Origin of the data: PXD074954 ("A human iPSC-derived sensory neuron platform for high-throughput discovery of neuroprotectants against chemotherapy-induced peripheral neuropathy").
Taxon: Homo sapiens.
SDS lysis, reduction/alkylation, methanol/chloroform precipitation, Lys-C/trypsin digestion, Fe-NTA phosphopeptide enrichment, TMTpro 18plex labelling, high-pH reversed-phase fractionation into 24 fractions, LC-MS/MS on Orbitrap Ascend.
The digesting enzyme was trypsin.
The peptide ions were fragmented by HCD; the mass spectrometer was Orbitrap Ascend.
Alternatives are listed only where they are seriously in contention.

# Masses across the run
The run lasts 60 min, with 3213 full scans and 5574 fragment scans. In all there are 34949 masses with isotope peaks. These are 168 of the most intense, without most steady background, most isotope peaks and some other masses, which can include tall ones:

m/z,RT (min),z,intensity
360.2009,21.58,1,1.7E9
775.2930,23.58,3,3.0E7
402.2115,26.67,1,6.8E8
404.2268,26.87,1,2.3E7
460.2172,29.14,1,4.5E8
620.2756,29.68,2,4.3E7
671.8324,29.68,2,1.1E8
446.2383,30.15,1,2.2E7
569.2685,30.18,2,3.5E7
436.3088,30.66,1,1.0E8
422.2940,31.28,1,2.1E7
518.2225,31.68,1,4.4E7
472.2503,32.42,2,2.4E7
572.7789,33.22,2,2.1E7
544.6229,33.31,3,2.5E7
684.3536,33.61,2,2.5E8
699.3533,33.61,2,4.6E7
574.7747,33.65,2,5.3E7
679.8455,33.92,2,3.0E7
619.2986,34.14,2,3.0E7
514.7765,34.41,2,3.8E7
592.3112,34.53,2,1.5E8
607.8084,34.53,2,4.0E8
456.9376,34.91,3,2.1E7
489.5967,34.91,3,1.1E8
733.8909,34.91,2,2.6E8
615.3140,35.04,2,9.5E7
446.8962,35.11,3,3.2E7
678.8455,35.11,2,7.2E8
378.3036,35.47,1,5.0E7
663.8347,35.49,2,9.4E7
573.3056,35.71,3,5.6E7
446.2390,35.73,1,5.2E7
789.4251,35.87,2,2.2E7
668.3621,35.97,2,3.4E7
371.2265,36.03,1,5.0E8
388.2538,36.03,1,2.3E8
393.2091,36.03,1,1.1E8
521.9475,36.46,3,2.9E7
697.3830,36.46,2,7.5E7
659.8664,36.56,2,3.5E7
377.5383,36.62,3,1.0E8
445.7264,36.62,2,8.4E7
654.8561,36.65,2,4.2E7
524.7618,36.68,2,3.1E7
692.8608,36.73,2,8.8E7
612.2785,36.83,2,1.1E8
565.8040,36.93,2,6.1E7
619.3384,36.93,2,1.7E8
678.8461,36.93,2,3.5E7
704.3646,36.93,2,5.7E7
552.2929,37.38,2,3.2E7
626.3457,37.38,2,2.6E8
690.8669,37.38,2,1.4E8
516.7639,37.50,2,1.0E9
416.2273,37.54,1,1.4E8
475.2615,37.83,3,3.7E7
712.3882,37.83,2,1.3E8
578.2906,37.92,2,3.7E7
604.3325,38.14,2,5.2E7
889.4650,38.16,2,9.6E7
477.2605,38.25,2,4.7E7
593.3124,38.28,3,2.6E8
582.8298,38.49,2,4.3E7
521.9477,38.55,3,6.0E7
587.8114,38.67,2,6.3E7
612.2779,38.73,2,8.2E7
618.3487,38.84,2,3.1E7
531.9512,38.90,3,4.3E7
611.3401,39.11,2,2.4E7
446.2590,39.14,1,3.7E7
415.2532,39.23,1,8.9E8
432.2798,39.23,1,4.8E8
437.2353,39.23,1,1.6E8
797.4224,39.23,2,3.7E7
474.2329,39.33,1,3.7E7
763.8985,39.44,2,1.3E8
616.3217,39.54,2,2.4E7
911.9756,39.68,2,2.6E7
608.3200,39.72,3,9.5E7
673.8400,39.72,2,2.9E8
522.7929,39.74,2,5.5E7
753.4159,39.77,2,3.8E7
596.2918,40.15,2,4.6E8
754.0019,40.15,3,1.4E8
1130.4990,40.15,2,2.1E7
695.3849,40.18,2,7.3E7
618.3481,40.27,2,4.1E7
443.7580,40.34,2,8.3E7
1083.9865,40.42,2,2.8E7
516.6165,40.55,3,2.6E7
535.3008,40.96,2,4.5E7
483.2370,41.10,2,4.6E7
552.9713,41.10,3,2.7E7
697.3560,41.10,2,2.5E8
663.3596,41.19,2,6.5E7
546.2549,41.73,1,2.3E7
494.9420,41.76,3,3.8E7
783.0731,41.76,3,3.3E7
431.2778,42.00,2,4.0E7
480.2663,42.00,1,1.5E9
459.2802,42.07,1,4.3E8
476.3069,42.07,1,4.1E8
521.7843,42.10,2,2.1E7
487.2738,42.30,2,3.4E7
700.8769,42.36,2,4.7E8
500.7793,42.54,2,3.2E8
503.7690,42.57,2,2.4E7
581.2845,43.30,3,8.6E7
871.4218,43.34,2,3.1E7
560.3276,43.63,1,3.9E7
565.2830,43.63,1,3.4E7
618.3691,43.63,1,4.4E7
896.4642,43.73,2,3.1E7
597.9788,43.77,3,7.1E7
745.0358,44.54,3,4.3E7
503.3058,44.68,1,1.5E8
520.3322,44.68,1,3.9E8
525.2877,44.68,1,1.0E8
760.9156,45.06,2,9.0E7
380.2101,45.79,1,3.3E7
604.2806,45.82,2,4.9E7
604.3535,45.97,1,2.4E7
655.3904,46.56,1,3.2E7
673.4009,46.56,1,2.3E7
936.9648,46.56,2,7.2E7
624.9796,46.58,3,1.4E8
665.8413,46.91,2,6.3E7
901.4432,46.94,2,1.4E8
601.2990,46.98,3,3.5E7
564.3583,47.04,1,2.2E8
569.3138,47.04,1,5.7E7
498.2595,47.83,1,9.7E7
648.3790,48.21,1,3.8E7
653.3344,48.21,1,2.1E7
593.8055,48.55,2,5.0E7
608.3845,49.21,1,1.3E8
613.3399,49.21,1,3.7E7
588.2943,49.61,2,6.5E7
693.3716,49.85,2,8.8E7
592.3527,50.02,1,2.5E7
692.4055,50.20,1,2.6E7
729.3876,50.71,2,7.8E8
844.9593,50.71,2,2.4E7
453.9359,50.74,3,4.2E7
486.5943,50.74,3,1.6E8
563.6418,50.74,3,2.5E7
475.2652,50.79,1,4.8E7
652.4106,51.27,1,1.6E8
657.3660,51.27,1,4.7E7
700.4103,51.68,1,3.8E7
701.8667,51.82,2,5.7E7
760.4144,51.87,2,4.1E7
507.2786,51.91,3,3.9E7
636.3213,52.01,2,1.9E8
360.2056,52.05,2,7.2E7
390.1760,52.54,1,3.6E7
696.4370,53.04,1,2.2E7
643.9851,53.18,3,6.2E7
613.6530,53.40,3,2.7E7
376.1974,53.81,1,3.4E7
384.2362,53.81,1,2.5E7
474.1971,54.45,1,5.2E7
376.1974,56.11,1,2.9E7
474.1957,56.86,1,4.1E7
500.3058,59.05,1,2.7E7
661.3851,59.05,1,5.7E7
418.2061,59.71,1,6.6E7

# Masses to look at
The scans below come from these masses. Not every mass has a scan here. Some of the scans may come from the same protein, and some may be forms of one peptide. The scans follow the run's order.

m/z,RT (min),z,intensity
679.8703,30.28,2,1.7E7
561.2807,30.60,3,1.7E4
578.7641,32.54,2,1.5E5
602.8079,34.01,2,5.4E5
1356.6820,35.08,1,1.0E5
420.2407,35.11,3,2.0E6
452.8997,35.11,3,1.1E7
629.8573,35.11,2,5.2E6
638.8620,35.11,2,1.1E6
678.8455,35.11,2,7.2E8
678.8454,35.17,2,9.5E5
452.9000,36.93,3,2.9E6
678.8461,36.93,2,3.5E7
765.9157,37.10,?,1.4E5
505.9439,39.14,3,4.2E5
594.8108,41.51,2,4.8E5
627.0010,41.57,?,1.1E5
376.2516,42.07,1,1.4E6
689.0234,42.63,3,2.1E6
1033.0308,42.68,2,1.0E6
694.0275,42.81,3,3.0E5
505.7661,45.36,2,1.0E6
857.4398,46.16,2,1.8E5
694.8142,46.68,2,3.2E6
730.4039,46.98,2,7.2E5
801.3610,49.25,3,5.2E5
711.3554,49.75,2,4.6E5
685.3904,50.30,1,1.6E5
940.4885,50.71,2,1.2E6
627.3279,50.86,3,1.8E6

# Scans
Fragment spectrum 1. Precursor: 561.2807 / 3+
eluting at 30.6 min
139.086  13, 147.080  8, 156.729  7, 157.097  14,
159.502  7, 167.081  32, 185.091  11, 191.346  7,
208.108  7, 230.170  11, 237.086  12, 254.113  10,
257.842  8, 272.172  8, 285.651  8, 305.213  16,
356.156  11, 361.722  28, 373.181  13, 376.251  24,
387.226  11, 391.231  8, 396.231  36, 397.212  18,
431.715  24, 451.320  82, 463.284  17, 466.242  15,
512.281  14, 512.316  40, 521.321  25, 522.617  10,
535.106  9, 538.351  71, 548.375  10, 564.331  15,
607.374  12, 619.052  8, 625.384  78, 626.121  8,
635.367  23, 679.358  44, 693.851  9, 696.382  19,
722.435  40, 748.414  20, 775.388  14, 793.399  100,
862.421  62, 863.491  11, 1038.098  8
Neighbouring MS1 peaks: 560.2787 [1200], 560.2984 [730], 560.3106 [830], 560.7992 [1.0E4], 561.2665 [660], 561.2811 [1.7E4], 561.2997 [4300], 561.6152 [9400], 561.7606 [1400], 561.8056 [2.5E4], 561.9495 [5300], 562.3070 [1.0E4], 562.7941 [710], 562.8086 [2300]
Peak annotations: 157.097 (int. PS-CO) | 167.081 (int. PS-H2O) | 185.091 (int. PS) | 305.213 (whole tag) | 361.722 (y4++) | 376.251 (b1+) | 396.231 (y5-H3PO4++) | 451.320 (y1+) | 463.284 (b2+) | 521.321 (y2-NH3+) | 538.351 (y2+) | 564.331 (b3+) | 607.374 (y3-H2O+) | 625.384 (y3+) | 679.358 (b4+) | 722.435 (y4+) | 775.388 (b5-H2O+) | 793.399 (b5+) | 862.421 (b6-H3PO4+)
Hits:
1. (+304.21)-ASTDNS(+79.97)PSSK(+304.21) (prob. 99%)

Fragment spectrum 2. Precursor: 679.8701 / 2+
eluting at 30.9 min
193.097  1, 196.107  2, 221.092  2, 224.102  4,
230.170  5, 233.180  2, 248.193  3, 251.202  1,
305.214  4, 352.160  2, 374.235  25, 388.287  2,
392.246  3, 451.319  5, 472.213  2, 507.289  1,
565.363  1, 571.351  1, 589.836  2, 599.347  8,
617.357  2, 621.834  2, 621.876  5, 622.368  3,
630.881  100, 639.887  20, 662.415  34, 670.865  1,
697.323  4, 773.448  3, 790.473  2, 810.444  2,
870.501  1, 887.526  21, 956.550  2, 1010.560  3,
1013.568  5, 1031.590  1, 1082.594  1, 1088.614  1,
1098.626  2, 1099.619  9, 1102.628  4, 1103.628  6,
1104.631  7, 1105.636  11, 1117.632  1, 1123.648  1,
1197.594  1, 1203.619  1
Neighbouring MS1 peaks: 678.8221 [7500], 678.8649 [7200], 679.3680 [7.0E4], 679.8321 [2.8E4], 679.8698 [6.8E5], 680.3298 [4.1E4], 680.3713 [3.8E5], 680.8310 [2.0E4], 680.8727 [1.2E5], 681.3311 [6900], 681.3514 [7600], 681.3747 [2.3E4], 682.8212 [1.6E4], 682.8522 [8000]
Peak annotations: 305.214 (whole tag) | 451.319 (y1+) | 565.363 (y2+) | 599.347 (b4-H3PO4+) | 630.881 (precursor-H3PO4++) | 662.415 (y3+) | 670.865 (precursor-H2O++) | 697.323 (b4+) | 810.444 (b6-H3PO4+)
Hits:
1. (+304.21)-PGAS(+79.97)PNK(+304.21) (prob. 25%)
2. (+304.21)-T(+79.97)NPPGGK(+304.21) (prob. 5%)
3. other (prob. 70%)
The evidence is split between these peptides.

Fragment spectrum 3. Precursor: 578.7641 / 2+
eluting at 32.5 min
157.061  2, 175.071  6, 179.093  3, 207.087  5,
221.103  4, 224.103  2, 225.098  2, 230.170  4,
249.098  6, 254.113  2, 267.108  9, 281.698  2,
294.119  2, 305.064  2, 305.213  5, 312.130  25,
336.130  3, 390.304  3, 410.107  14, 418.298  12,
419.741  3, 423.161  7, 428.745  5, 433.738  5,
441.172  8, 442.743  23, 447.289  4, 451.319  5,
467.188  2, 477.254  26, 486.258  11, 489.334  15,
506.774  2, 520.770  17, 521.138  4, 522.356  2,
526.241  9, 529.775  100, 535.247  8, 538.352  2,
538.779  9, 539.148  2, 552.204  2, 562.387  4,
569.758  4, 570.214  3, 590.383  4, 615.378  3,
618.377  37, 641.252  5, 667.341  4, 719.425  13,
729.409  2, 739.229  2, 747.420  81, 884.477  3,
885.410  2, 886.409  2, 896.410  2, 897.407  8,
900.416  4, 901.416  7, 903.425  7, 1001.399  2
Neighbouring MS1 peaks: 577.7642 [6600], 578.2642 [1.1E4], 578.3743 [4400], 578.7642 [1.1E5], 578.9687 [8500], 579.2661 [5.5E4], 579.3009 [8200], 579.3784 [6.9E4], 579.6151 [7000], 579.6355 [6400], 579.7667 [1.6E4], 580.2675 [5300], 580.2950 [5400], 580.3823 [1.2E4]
Peak annotations: 175.071 (y2-H3PO4+) | 249.098 (int. EH-H2O) | 267.108 (int. EH) | 305.064 (int. HS(+79.97)) | 305.213 (whole tag) | 312.130 (y3-H3PO4+) | 390.304 (a1+) | 410.107 (y3+) | 418.298 (b1+) | 433.738 (b5-H2O++) | 441.172 (y4-H3PO4+) | 442.743 (b5++) | 467.188 (int. AEEH) | 477.254 (b6-H3PO4++) | 489.334 (b2+) | 521.138 (y4-H2O+) | 526.241 (b6++) | 529.775 (precursor-H3PO4++) | 539.148 (y4+) | 569.758 (precursor-H2O++) | 570.214 (y5-H3PO4+) | 590.383 (a3+) | 618.377 (b3+) | 641.252 (y6-H3PO4+) | 719.425 (a4+) | 729.409 (b4-H2O+) | 739.229 (y6+) | 747.420 (b4+) | 884.477 (b5+)
Hits:
1. (+304.21)-LAEEHS(+79.97)S (prob. 75%)
2. (+304.21)-LAEEHSS(+79.97) (prob. 25%)
The fragments leave the site open.

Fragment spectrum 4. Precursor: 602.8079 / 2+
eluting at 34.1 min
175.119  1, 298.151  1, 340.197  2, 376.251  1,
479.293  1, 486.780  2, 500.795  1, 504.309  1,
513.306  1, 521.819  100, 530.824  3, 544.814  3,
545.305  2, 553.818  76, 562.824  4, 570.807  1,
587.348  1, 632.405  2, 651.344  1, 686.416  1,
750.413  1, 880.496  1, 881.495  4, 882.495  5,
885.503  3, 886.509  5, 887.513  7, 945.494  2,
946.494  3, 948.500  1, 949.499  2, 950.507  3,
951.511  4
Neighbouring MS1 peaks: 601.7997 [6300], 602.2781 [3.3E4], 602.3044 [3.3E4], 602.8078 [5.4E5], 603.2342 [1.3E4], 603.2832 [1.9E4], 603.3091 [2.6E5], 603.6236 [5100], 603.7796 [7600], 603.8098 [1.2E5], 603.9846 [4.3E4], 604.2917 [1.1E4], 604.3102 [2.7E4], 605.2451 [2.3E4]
Peak annotations: 175.119 (y1+) | 376.251 (b1+) | 504.309 (b2+) | 553.818 (precursor-H3PO4++) | 570.807 (precursor-CH4SO++) | 587.348 (b3-CH4SO+) | 651.344 (b3+) | 686.416 (b4-CH4SO+) | 750.413 (b4+)
Hits:
1. (+304.21)-AQM(+15.99)VLS(+79.97)R (prob. 99%)

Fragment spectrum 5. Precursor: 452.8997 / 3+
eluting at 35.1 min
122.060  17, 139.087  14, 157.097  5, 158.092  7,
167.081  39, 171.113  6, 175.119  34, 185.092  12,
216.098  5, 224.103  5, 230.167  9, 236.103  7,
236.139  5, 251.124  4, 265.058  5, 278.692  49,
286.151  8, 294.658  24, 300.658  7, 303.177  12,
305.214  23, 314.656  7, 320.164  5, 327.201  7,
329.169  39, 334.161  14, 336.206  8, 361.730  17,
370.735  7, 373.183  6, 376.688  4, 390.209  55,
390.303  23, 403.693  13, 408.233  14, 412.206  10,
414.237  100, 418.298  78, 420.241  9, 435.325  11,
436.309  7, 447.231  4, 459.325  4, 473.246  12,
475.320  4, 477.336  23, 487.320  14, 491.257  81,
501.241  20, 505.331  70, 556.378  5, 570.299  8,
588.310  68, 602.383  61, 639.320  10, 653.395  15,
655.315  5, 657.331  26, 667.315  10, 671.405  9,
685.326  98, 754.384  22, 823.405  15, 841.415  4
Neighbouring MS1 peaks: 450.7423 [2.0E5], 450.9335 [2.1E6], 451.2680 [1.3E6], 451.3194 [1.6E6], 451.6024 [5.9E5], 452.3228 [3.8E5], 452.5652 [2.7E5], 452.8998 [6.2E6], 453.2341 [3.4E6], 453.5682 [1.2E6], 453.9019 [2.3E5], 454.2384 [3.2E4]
Peak annotations: 157.097 (int. SP-CO) | 158.092 (y1-NH3+) | 167.081 (int. SP-H2O) | 175.119 (y1+) | 185.092 (int. SP) | 216.098 (int. SQ) | 265.058 (int. PS(+79.97)) | 286.151 (y2-NH3+) | 294.658 (y5++) | 303.177 (y2+) | 305.214 (whole tag) | 329.169 (y6-H3PO4++) | 373.183 (y3-NH3+) | 390.209 (y3+) | 390.303 (a1+) | 418.298 (b1+) | 420.241 (precursor-H3PO4+++) | 473.246 (y4-H2O+) | 477.336 (a2+) | 487.320 (b2-H2O+) | 491.257 (y4+) | 505.331 (b2+) | 570.299 (y5-H2O+) | 588.310 (y5+) | 602.383 (b3+) | 657.331 (y6-H3PO4+) | 671.405 (b4-H3PO4+) | 754.384 (y7-H3PO4+) | 841.415 (y8-H3PO4+)
Hits:
1. (+304.21)-LSPS(+79.97)PTSQR (prob. 99%)

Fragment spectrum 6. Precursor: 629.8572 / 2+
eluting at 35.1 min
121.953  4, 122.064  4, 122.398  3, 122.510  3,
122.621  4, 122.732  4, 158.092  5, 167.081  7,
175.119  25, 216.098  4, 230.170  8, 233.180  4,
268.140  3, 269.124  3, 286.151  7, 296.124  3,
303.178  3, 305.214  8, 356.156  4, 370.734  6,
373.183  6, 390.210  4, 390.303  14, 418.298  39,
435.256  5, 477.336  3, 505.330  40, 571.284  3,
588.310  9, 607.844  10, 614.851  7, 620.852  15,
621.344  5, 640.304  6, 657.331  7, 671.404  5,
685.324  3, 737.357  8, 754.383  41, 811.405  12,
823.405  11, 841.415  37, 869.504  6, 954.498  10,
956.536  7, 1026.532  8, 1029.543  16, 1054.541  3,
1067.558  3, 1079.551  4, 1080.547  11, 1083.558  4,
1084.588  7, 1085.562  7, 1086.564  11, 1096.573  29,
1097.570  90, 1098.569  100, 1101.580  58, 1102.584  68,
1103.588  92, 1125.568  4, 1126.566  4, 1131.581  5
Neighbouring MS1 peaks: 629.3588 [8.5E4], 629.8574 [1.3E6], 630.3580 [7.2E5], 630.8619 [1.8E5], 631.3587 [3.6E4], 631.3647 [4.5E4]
Against scan 5, the neutral mass is about 97.98 Da lighter. Recurring here: scan 5's b1+, b2+, y1+, y2+, y3+ and y5+.
Peak annotations: 158.092 (y1-NH3+) | 175.119 (y1+) | 286.151 (y2-NH3+) | 303.178 (y2+) | 305.214 (whole tag) | 373.183 (y3-NH3+) | 390.210 (y3+) | 390.303 (a1+) | 418.298 (b1+) | 477.336 (a2+) | 505.330 (b2+) | 571.284 (y5-NH3+) | 588.310 (y5+) | 620.852 (precursor-H2O++) | 621.344 (precursor-NH3++) | 640.304 (y6-NH3+) | 657.331 (y6+) | 671.404 (b4+) | 737.357 (y7-NH3+) | 754.383 (y7+) | 823.405 (y8-H2O+) | 841.415 (y8+) | 869.504 (b6+) | 956.536 (b7+) | 1084.588 (b8+)
Hits:
1. (+304.21)-LSPS(-18.01)PTSQR (prob. 90%)

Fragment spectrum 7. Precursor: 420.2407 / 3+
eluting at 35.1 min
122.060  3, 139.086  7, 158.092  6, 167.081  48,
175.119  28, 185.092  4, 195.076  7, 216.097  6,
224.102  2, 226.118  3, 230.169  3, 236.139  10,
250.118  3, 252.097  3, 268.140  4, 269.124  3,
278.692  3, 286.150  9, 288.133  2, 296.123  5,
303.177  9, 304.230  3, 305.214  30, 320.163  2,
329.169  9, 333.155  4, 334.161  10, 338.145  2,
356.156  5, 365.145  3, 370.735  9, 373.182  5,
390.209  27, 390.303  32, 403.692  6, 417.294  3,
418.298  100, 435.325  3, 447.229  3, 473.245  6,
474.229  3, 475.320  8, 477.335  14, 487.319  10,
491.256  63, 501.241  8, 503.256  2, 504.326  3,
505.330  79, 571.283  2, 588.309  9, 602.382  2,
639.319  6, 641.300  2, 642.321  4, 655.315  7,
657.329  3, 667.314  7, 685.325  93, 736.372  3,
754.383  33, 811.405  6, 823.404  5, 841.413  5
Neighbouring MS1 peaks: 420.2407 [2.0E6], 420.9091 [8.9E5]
The same neutral mass as scan 6, at another charge and at about the same time. Recurring here: scan 6's b2+, y1+, y2+, y3+, y5+, y6+, y7+ and y8+.
Peak annotations: 139.086 (int. PS(-18.01)-CO) | 158.092 (y1-NH3+) | 167.081 (int. PS(-18.01)) | 175.119 (y1+) | 185.092 (int. SP) | 216.097 (int. SQ) | 286.150 (y2-NH3+) | 303.177 (y2+) | 305.214 (whole tag) | 320.163 (y6-H2O++) | 329.169 (y6++) | 373.182 (y3-NH3+) | 390.209 (y3+) | 390.303 (a1+) | 418.298 (b1+) | 473.245 (y4-H2O+) | 474.229 (y4-NH3+) | 477.335 (a2+) | 487.319 (b2-H2O+) | 491.256 (y4+) | 505.330 (b2+) | 571.283 (y5-NH3+) | 588.309 (y5+) | 602.382 (b3+) | 639.319 (y6-H2O+) | 657.329 (y6+) | 736.372 (y7-H2O+) | 754.383 (y7+) | 823.404 (y8-H2O+) | 841.413 (y8+)
Hits:
1. (+304.21)-LSPS(-18.01)PTSQR (prob. 90%)

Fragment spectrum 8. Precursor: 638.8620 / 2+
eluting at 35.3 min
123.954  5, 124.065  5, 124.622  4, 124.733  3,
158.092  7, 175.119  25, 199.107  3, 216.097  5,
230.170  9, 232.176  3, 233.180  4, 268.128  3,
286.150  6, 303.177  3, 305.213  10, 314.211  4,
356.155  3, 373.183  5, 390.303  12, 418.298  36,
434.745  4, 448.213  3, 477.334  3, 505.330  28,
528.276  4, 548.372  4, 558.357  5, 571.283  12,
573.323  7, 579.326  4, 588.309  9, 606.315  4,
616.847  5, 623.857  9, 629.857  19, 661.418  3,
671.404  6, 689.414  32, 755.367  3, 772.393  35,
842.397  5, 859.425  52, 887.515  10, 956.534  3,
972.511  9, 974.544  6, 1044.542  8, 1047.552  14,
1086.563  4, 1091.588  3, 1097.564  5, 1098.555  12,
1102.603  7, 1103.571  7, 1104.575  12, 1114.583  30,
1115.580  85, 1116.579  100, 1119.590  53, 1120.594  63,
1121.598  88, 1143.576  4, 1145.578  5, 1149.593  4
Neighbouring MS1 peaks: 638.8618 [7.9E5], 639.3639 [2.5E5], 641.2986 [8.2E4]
Against scan 7, the neutral mass is about 18.01 Da heavier. The peaks in common include that scan's b1+, b2+, y1+, y2+ and y5+. Shifted by that mass: that scan's y7+ to 772.393, y8+ to 859.425.
Peak annotations: 158.092 (y1-NH3+) | 175.119 (y1+) | 286.150 (y2-NH3+) | 303.177 (y2+) | 305.213 (whole tag) | 373.183 (y3-NH3+) | 390.303 (a1+) | 418.298 (b1+) | 477.334 (a2+) | 505.330 (b2+) | 571.283 (y5-NH3+) | 588.309 (y5+) | 629.857 (precursor-H2O++) | 661.418 (a4+) | 671.404 (b4-H2O+) | 689.414 (b4+) | 755.367 (y7-NH3+) | 772.393 (y7+) | 842.397 (y8-NH3+) | 859.425 (y8+) | 887.515 (b6+) | 956.534 (b7-H2O+) | 974.544 (b7+) | 1102.603 (b8+)
Hits:
1. (+304.21)-LSPSPTSQR (prob. 99%)

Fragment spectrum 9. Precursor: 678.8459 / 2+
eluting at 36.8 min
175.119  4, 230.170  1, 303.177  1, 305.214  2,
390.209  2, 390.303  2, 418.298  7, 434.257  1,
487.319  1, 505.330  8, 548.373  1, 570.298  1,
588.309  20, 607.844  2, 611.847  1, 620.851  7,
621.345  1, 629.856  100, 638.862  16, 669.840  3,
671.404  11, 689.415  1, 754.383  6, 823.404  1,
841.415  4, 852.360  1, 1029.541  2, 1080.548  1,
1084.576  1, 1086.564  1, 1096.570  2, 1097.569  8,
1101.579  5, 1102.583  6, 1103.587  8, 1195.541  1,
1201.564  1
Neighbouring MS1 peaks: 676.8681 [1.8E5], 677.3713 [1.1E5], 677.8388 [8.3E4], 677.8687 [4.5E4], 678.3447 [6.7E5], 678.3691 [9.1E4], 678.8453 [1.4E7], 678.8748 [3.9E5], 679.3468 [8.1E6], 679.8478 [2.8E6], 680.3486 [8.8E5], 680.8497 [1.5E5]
Same neutral mass as scan 5, in a different charge state, but 2 min later. Recurring here: scan 5's b1+, b2+, y1+, y2+, y3+ and y5+.
Peak annotations: 175.119 (y1+) | 303.177 (y2+) | 305.214 (whole tag) | 390.209 (y3+) | 390.303 (a1+) | 418.298 (b1+) | 487.319 (b2-H2O+) | 505.330 (b2+) | 570.298 (y5-H2O+) | 588.309 (y5+) | 629.856 (precursor-H3PO4++) | 669.840 (precursor-H2O++) | 671.404 (b4-H3PO4+) | 754.383 (y7-H3PO4+) | 841.415 (y8-H3PO4+) | 852.360 (y7+)
Hits:
1. (+304.21)-LSPS(+79.97)PTSQR (prob. 95%)

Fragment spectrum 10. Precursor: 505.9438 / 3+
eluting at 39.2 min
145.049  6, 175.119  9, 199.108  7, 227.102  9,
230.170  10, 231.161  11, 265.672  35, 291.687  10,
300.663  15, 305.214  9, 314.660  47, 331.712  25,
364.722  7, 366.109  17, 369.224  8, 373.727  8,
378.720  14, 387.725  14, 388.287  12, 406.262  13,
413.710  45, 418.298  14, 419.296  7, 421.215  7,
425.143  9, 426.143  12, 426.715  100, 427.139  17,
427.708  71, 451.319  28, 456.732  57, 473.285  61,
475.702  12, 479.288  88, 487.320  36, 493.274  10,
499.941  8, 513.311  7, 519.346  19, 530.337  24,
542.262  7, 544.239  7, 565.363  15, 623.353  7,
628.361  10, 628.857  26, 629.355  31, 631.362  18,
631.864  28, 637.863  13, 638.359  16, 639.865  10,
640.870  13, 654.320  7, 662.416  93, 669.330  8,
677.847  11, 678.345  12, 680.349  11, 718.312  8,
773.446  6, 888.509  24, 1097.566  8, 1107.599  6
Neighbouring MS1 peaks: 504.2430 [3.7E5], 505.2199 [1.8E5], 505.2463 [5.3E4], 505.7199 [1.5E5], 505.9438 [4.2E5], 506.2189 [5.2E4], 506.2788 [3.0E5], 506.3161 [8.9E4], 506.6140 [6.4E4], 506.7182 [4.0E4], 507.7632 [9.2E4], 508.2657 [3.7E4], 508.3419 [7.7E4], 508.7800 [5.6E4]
Peak annotations: 231.161 (b1++) | 265.672 (b2-H3PO4++) | 305.214 (whole tag) | 314.660 (b2++) | 331.712 (y3++) | 378.720 (b4-H3PO4++) | 427.708 (b4++) | 451.319 (y1+) | 473.285 (precursor-H3PO4+++) | 499.941 (precursor-H2O+++) | 530.337 (b2-H3PO4+) | 565.363 (y2+) | 662.416 (y3+) | 773.446 (y4-H2O+) | 888.509 (y5+)
Hits:
1. (+304.21)-RS(+79.97)PEPNK(+304.21) (prob. 99%)

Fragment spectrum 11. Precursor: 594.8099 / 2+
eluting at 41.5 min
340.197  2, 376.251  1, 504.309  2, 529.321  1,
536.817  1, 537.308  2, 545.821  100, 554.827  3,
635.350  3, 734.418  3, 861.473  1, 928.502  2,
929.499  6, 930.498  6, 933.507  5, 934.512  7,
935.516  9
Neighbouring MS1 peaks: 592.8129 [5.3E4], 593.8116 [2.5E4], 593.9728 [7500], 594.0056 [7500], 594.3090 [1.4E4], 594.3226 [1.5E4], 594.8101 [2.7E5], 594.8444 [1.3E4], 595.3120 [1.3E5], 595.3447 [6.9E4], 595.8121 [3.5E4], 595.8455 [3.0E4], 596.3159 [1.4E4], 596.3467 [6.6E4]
Relative to scan 4, the neutral mass is about 16.00 Da lighter. Shared peaks include that scan's b1+ and b2+. Shifted by that mass: that scan's b3+ to 635.350, b4+ to 734.418.
Peak annotations: 376.251 (b1+) | 504.309 (b2+) | 545.821 (precursor-H3PO4++) | 635.350 (b3+) | 734.418 (b4+)
Hits:
1. (+304.21)-AQMVLS(+79.97)R (prob. 95%)

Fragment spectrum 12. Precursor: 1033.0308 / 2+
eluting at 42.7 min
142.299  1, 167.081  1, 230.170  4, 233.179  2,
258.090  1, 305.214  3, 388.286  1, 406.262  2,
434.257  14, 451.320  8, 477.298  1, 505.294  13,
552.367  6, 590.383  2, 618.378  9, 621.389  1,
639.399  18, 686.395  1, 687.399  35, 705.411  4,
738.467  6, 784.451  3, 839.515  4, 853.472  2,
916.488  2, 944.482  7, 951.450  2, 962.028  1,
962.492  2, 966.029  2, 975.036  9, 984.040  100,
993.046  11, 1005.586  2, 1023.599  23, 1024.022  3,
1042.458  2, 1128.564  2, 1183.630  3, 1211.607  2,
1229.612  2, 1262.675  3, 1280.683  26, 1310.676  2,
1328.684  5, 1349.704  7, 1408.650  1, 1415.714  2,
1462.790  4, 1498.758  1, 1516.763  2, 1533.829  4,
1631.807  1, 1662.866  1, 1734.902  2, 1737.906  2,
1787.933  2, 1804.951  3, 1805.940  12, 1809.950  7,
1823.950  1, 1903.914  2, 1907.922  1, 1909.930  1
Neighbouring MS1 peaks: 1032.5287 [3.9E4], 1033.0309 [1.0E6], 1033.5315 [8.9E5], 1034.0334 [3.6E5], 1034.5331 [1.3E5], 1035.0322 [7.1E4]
Peak annotations: 258.090 (int. PC(+57.02)) | 305.214 (whole tag) | 406.262 (a1+) | 434.257 (b1+) | 451.320 (y1+) | 477.298 (a2+) | 505.294 (b2+) | 552.367 (y2+) | 590.383 (a3+) | 618.378 (b3+) | 621.389 (y3-H2O+) | 639.399 (y3+) | 687.399 (b4-H3PO4+) | 738.467 (y4+) | 784.451 (b5-H3PO4+) | 839.515 (y5+) | 944.482 (b6-H3PO4+) | 984.040 (precursor-H3PO4++) | 1005.586 (y7-H2O+) | 1023.599 (y7+) | 1024.022 (precursor-H2O++) | 1042.458 (b6+) | 1128.564 (b8-H3PO4+) | 1183.630 (y8+) | 1229.612 (b9-H3PO4+) | 1262.675 (y9-H2O+) | 1280.683 (y9+) | 1328.684 (b10-H3PO4+) | 1349.704 (y10-H3PO4+) | 1408.650 (b10-H2O+) | 1415.714 (b11-H3PO4+) | 1462.790 (y11-H3PO4+) | 1516.763 (b12-H3PO4+) | 1533.829 (y12-H3PO4+) | 1631.807 (y12+)
Hits:
1. (+304.21)-EALS(+79.97)PC(+57.02)PSTVSTK(+304.21) (prob. 99%)

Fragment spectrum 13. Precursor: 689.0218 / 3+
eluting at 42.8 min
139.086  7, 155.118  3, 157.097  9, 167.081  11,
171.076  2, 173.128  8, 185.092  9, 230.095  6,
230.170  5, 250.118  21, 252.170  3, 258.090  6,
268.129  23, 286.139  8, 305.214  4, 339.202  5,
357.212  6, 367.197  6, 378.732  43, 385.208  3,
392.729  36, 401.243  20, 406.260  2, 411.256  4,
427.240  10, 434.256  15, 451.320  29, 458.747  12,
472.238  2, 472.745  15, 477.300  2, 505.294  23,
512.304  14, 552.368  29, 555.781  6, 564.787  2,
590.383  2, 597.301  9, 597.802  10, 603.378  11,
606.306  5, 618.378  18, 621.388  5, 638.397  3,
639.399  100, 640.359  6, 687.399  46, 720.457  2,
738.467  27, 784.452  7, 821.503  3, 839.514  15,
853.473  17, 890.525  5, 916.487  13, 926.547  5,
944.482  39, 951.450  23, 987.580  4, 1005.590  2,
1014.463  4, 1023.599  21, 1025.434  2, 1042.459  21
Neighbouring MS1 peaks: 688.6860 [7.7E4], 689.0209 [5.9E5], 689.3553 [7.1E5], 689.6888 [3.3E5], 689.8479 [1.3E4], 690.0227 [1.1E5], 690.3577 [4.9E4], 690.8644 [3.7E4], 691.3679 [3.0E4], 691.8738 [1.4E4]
The same neutral mass as scan 12, at another charge and at about the same time. Shared peaks include that scan's b3+, b6+, y1+, y2+, y3+, y4+, y5+ and y7+.
Peak annotations: 157.097 (int. PS-CO) | 167.081 (int. PS-H2O) | 185.092 (int. PS) | 230.095 (int. PC(+57.02)-CO) | 258.090 (int. PC(+57.02)) | 268.129 (int. PST-H2O) | 286.139 (int. PST) | 305.214 (whole tag) | 385.208 (int. PSTV) | 406.260 (a1+) | 411.256 (y5-H2O++) | 434.256 (b1+) | 451.320 (y1+) | 472.238 (int. PSTVS) | 477.300 (a2+) | 505.294 (b2+) | 512.304 (y7++) | 552.368 (y2+) | 590.383 (a3+) | 618.378 (b3+) | 621.388 (y3-H2O+) | 639.399 (y3+) | 687.399 (b4-H3PO4+) | 720.457 (y4-H2O+) | 738.467 (y4+) | 784.452 (b5-H3PO4+) | 821.503 (y5-H2O+) | 839.514 (y5+) | 926.547 (y6+) | 944.482 (b6-H3PO4+) | 1005.590 (y7-H2O+) | 1014.463 (a6+) | 1023.599 (y7+) | 1042.459 (b6+)
Hits:
1. (+304.21)-EALS(+79.97)PC(+57.02)PSTVSTK(+304.21) (prob. 99%)

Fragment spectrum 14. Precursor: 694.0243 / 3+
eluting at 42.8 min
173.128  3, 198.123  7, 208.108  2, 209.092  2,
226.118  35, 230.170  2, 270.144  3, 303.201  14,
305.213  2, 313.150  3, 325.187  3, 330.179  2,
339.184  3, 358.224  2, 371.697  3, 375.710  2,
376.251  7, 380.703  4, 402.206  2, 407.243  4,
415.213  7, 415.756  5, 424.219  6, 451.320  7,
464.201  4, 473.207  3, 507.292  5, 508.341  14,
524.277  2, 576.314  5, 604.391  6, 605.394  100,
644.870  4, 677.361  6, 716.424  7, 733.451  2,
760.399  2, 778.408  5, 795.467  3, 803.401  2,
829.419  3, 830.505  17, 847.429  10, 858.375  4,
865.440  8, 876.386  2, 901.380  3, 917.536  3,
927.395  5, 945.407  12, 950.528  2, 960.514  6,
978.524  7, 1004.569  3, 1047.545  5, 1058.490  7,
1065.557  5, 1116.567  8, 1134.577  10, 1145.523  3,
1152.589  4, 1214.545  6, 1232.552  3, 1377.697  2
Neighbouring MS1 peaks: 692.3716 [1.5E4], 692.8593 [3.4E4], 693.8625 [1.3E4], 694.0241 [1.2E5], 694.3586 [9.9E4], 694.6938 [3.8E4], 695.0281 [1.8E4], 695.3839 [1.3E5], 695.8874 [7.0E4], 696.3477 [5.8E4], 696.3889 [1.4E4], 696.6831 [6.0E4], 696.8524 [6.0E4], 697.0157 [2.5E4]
Peak annotations: 198.123 (int. PQ-CO) | 226.118 (int. PQ) | 303.201 (y3++) | 305.213 (whole tag) | 313.150 (int. SPQ) | 376.251 (b1+) | 407.243 (y5-NH3++) | 415.756 (y5++) | 451.320 (y1+) | 507.292 (b2+) | 508.341 (y2+) | 576.314 (b3-H3PO4+) | 605.394 (y3+) | 677.361 (b4-H3PO4+) | 716.424 (y4-NH3+) | 733.451 (y4+) | 778.408 (b5-H3PO4+) | 830.505 (y5+) | 858.375 (b5-H2O+) | 865.440 (b6-H3PO4+) | 876.386 (b5+) | 917.536 (y6+) | 945.407 (b6-H2O+) | 978.524 (b7-H3PO4+) | 1004.569 (y7+) | 1058.490 (b7-H2O+) | 1065.557 (b8-H3PO4+) | 1145.523 (b8-H2O+) | 1152.589 (b9-H3PO4+) | 1232.552 (b9-H2O+) | 1377.697 (b11-H3PO4+)
Hits:
1. (+304.21)-AMS(+79.97)TTSISSPQPGK(+304.21) (prob. 95%)

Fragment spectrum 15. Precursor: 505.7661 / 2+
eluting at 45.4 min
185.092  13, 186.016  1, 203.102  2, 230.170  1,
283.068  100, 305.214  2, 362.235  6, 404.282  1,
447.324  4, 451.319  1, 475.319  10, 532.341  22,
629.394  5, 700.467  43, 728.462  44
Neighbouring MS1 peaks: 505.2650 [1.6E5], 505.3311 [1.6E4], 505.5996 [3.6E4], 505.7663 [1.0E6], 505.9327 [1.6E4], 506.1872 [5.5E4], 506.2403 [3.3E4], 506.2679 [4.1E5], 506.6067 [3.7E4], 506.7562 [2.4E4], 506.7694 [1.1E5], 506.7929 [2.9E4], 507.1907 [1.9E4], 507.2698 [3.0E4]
Peak annotations: 185.092 (y2-H3PO4+) | 186.016 (y1+) | 283.068 (y2+) | 305.214 (whole tag) | 362.235 (b1+) | 447.324 (a2+) | 475.319 (b2+) | 532.341 (b3+) | 629.394 (b4+) | 700.467 (a5+) | 728.462 (b5+)
Hits:
1. (+304.21)-GLGPVPS(+79.97) (prob. 99%)

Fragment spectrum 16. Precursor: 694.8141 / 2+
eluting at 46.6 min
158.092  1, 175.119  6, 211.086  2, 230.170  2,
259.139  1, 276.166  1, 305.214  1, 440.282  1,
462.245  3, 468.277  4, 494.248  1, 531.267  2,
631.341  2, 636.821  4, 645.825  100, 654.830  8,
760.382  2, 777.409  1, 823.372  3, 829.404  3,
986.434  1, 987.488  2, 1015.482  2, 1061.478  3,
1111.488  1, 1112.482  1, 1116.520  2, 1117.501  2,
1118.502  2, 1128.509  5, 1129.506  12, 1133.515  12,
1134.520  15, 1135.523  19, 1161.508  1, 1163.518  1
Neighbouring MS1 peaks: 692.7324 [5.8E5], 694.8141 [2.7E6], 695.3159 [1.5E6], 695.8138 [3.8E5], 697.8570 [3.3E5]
Peak annotations: 158.092 (y1-NH3+) | 175.119 (y1+) | 259.139 (y2-NH3+) | 276.166 (y2+) | 305.214 (whole tag) | 440.282 (a1+) | 462.245 (y3+) | 468.277 (b1+) | 531.267 (y4-H3PO4+) | 631.341 (b2+) | 645.825 (precursor-H3PO4++) | 760.382 (b3+) | 823.372 (y6-H3PO4+) | 829.404 (b4-H3PO4+) | 1015.482 (b5-H3PO4+)
Hits:
1. (+304.21)-YYES(+79.97)WTR (prob. 98%)

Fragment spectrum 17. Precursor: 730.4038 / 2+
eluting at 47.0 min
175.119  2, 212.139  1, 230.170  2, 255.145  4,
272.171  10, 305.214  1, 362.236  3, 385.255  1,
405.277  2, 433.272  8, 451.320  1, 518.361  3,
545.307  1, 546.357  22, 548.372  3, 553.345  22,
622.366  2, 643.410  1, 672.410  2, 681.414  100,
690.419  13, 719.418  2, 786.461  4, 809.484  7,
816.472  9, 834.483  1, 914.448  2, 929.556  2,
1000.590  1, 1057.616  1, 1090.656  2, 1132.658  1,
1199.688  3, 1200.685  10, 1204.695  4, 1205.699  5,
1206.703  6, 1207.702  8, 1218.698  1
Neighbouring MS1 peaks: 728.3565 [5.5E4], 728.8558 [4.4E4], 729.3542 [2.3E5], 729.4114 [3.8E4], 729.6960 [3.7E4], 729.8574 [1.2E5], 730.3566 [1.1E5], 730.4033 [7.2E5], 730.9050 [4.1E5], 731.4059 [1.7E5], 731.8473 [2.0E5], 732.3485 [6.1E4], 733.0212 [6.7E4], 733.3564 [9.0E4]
Peak annotations: 175.119 (y1+) | 255.145 (y2-NH3+) | 272.171 (y2+) | 305.214 (whole tag) | 362.236 (b1+) | 385.255 (y3+) | 405.277 (a2+) | 433.272 (b2+) | 518.361 (a3+) | 546.357 (b3+) | 553.345 (y5+) | 622.366 (y6-H3PO4+) | 643.410 (b4+) | 681.414 (precursor-H3PO4++) | 719.418 (y7-H3PO4+) | 809.484 (b6-H3PO4+) | 816.472 (y8-H3PO4+) | 914.448 (y8+) | 929.556 (y9-H3PO4+) | 1000.590 (y10-H3PO4+) | 1090.656 (b9-H3PO4+)
Hits:
1. (+304.21)-GALPPS(+79.97)PALPR (prob. 99%)

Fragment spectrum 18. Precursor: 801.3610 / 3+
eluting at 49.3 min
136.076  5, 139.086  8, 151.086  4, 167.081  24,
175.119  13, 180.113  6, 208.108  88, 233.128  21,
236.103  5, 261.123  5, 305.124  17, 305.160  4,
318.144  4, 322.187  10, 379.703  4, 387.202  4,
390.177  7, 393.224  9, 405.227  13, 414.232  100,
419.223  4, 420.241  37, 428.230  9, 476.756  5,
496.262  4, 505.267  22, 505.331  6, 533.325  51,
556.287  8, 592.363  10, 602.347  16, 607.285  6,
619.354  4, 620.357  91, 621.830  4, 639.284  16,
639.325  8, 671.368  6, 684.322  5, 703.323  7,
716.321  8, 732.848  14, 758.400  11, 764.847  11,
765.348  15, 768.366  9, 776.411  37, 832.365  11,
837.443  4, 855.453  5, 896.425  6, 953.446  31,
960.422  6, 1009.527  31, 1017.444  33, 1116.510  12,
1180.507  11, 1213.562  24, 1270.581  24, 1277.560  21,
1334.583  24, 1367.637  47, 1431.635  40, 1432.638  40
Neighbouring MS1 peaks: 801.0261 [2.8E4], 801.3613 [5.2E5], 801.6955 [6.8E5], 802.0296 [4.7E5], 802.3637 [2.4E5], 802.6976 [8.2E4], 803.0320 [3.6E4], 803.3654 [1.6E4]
Peak annotations: 136.076 (Imm-Y) | 175.119 (y1+) | 233.128 (int. PY-CO) | 261.123 (int. PY) | 305.160 (y2-NH3+) | 318.144 (int. GPY) | 322.187 (y2+) | 393.224 (y3+) | 420.241 (b1+) | 505.331 (a2+) | 533.325 (b2+) | 556.287 (y4+) | 592.363 (a3+) | 602.347 (b3-H2O+) | 607.285 (y10-CH4SO++) | 620.357 (b3+) | 639.284 (y10++) | 639.325 (y5-CH4SO+) | 684.322 (y12-CH4SO++) | 703.323 (y5+) | 716.321 (y12++) | 732.848 (y13-CH4SO++) | 764.847 (y13++) | 765.348 (y13++ isotope) | 768.366 (y6-CH4SO+) | 776.411 (b5-H3PO4+) | 832.365 (y6+) | 896.425 (y7-CH4SO+) | 953.446 (y8-CH4SO+) | 960.422 (y7+) | 1017.444 (y8+) | 1116.510 (y9-CH4SO+) | 1180.507 (y9+) | 1213.562 (y10-CH4SO+) | 1270.581 (y11-CH4SO+) | 1277.560 (y10+) | 1334.583 (y11+) | 1367.637 (y12-CH4SO+) | 1431.635 (y12+) | 1432.638 (y12+ isotope)
Hits:
1. (+304.21)-DLSSS(+79.97)PPGPYGQEM(+15.99)YAFR (prob. 75%)
2. (+304.21)-DLSS(+79.97)SPPGPYGQEM(+15.99)YAFR (prob. 25%)
The fragments leave the site open.

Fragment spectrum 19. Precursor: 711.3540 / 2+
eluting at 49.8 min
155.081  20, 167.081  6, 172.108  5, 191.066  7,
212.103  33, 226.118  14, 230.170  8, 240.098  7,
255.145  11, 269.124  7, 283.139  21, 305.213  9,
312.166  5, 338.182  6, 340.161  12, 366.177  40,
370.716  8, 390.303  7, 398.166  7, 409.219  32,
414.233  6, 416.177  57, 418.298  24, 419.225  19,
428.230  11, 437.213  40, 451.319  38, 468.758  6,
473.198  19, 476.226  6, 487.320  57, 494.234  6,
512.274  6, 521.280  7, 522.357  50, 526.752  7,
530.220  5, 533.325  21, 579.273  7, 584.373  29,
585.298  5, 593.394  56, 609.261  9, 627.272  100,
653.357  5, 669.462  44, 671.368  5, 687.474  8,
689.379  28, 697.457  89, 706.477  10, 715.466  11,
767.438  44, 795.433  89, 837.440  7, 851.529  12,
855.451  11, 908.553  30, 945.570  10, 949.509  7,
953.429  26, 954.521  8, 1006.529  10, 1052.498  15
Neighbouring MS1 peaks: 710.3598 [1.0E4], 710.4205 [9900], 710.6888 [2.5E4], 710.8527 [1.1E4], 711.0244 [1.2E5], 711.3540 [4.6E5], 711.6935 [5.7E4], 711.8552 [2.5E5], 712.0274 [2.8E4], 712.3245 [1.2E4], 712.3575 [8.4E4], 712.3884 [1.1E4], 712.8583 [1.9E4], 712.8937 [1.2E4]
Peak annotations: 155.081 (int. PG) | 191.066 (y2+) | 212.103 (int. PGG) | 226.118 (int. PGA) | 269.124 (int. GGPG) | 283.139 (int. GPGA) | 305.213 (whole tag) | 366.177 (int. PGGPG) | 390.303 (a1+) | 398.166 (y5-H2O+) | 416.177 (y5+) | 418.298 (b1+) | 437.213 (int. PGGPGA) | 473.198 (y6+) | 487.320 (b2-H3PO4+) | 530.220 (y7+) | 584.373 (b3-H3PO4+) | 585.298 (b2+) | 609.261 (y8-H2O+) | 627.272 (y8+) | 697.457 (b4-H3PO4+) | 767.438 (a4+) | 795.433 (b4+) | 851.529 (b6-H3PO4+) | 908.553 (b7-H3PO4+) | 949.509 (b6+) | 1006.529 (b7+)
Hits:
1. (+304.21)-LS(+79.97)PLPGGPGAGD (prob. 99%)

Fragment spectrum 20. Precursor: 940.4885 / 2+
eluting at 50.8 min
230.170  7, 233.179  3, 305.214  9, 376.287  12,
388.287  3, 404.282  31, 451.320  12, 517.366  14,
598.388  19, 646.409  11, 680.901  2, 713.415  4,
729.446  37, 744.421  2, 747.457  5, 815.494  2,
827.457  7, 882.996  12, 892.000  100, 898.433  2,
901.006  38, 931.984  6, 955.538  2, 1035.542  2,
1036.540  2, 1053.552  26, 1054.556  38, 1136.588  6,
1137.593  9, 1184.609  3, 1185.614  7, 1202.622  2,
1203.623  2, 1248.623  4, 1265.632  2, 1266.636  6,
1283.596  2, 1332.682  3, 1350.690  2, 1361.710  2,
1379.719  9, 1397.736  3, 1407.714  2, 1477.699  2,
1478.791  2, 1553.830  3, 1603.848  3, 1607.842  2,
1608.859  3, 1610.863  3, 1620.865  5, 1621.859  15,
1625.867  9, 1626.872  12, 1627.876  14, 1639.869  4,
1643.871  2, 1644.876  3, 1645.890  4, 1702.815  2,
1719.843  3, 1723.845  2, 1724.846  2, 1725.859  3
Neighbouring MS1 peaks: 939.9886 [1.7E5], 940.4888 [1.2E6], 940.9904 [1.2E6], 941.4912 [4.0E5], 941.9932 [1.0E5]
Peak annotations: 305.214 (whole tag) | 376.287 (a1+) | 404.282 (b1+) | 451.320 (y1+) | 517.366 (b2+) | 598.388 (y2+) | 646.409 (b3+) | 713.415 (y3+) | 729.446 (b4-H3PO4+) | 827.457 (y4+) | 955.538 (b6-H3PO4+) | 1035.542 (y6-H2O+) | 1053.552 (y6+) | 1136.588 (y7-H3PO4+) | 1184.609 (b8-H3PO4+) | 1265.632 (y8-H3PO4+)
Hits:
1. (+304.21)-VIET(+79.97)PENDFK(+304.21) (prob. 99%)

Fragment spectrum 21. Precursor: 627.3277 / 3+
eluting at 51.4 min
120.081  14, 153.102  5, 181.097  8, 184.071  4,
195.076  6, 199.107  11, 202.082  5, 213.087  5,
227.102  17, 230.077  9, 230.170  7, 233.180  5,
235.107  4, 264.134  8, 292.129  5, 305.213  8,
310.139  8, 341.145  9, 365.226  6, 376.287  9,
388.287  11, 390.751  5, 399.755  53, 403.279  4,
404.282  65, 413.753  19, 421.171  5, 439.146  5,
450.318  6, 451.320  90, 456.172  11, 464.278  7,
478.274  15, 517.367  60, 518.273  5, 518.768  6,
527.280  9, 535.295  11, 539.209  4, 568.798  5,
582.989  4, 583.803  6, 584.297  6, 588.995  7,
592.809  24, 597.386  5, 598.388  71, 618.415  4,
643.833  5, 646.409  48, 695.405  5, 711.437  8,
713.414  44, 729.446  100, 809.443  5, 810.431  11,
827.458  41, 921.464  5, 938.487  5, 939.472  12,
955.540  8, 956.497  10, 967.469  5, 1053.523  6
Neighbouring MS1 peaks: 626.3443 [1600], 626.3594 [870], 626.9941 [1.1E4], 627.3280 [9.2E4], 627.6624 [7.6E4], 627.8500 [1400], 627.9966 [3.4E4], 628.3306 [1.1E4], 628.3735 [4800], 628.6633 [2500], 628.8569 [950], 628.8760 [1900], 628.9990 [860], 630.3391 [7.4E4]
Same neutral mass as scan 20, in a different charge state. The peaks in common include scan 20's b1+, b2+, b3+, y1+, y2+, y3+ and y4+.
Peak annotations: 120.081 (Imm-F) | 199.107 (int. PE-CO) | 202.082 (int. ND-CO) | 227.102 (int. PE) | 230.077 (int. ND) | 305.213 (whole tag) | 341.145 (int. PEN) | 376.287 (a1+) | 404.282 (b1+) | 451.320 (y1+) | 456.172 (int. PEND) | 517.367 (b2+) | 518.273 (y6-H2O++) | 518.768 (y6-NH3++) | 527.280 (y6++) | 568.798 (y7-H3PO4++) | 598.388 (y2+) | 618.415 (a3+) | 646.409 (b3+) | 695.405 (y3-H2O+) | 713.414 (y3+) | 729.446 (b4-H3PO4+) | 809.443 (y4-H2O+) | 810.431 (y4-NH3+) | 827.458 (y4+) | 938.487 (y5-H2O+) | 939.472 (y5-NH3+) | 955.540 (b6-H3PO4+) | 956.497 (y5+) | 1053.523 (b6+)
Hits:
1. (+304.21)-VIET(+79.97)PENDFK(+304.21) (prob. 99%)

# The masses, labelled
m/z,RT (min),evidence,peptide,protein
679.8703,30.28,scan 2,(+304.21)-PGAS(+79.97)PNK(+304.21) (only a guess),-
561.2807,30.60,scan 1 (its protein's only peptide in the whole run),(+304.21)-ASTDNS(+79.97)PSSK(+304.21),GAP43 (rests on one peptide)
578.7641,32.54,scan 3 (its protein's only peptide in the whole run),(+304.21)-LAEEHS(+79.97)S (site uncertain),ATP5F1B (rests on one peptide)
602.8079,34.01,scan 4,(+304.21)-AQM(+15.99)VLS(+79.97)R,SCRIB
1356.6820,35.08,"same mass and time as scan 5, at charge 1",(+304.21)-LSPS(+79.97)PTSQR,LMNA
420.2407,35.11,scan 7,(+304.21)-LSPS(-18.01)PTSQR,LMNA
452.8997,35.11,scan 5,(+304.21)-LSPS(+79.97)PTSQR,LMNA
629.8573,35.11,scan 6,(+304.21)-LSPS(-18.01)PTSQR,LMNA
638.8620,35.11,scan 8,(+304.21)-LSPSPTSQR,LMNA
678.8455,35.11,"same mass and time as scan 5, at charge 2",(+304.21)-LSPS(+79.97)PTSQR,LMNA
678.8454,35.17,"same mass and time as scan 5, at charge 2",(+304.21)-LSPS(+79.97)PTSQR,LMNA
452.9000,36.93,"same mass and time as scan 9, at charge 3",(+304.21)-LSPS(+79.97)PTSQR,LMNA
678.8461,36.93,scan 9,(+304.21)-LSPS(+79.97)PTSQR,LMNA
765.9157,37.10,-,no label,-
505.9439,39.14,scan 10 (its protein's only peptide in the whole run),(+304.21)-RS(+79.97)PEPNK(+304.21),NCOR2 (rests on one peptide)
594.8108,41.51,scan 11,(+304.21)-AQMVLS(+79.97)R,SCRIB
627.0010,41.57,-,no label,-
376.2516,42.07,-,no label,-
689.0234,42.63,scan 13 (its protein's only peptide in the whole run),(+304.21)-EALS(+79.97)PC(+57.02)PSTVSTK(+304.21),CAMSAP2 (rests on one peptide)
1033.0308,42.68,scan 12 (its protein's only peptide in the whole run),(+304.21)-EALS(+79.97)PC(+57.02)PSTVSTK(+304.21),CAMSAP2 (rests on one peptide)
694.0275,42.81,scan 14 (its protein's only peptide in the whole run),(+304.21)-AMS(+79.97)TTSISSPQPGK(+304.21),DBNL (rests on one peptide)
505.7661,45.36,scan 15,(+304.21)-GLGPVPS(+79.97),SCRIB
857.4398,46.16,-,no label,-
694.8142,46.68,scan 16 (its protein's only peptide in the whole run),(+304.21)-YYES(+79.97)WTR,BAALC (rests on one peptide)
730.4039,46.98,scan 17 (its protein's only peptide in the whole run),(+304.21)-GALPPS(+79.97)PALPR,SYNPO (or a close relative) (rests on one peptide)
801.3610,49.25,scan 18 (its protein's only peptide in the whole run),(+304.21)-DLSSS(+79.97)PPGPYGQEM(+15.99)YAFR (site uncertain),PRKAB2 (rests on one peptide)
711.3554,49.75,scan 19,(+304.21)-LS(+79.97)PLPGGPGAGD,NAB2
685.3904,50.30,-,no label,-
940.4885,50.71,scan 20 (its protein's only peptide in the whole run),(+304.21)-VIET(+79.97)PENDFK(+304.21),NSRP1 (rests on one peptide)
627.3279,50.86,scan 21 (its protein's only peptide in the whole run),(+304.21)-VIET(+79.97)PENDFK(+304.21),NSRP1 (rests on one peptide)

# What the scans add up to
- Scans 4, 11 and 15: 2 peptides of Protein scribble homolog (SCRIB, Q14160). These scans cover residues 1516-1522 and 1649-1655 of its 1655 residues.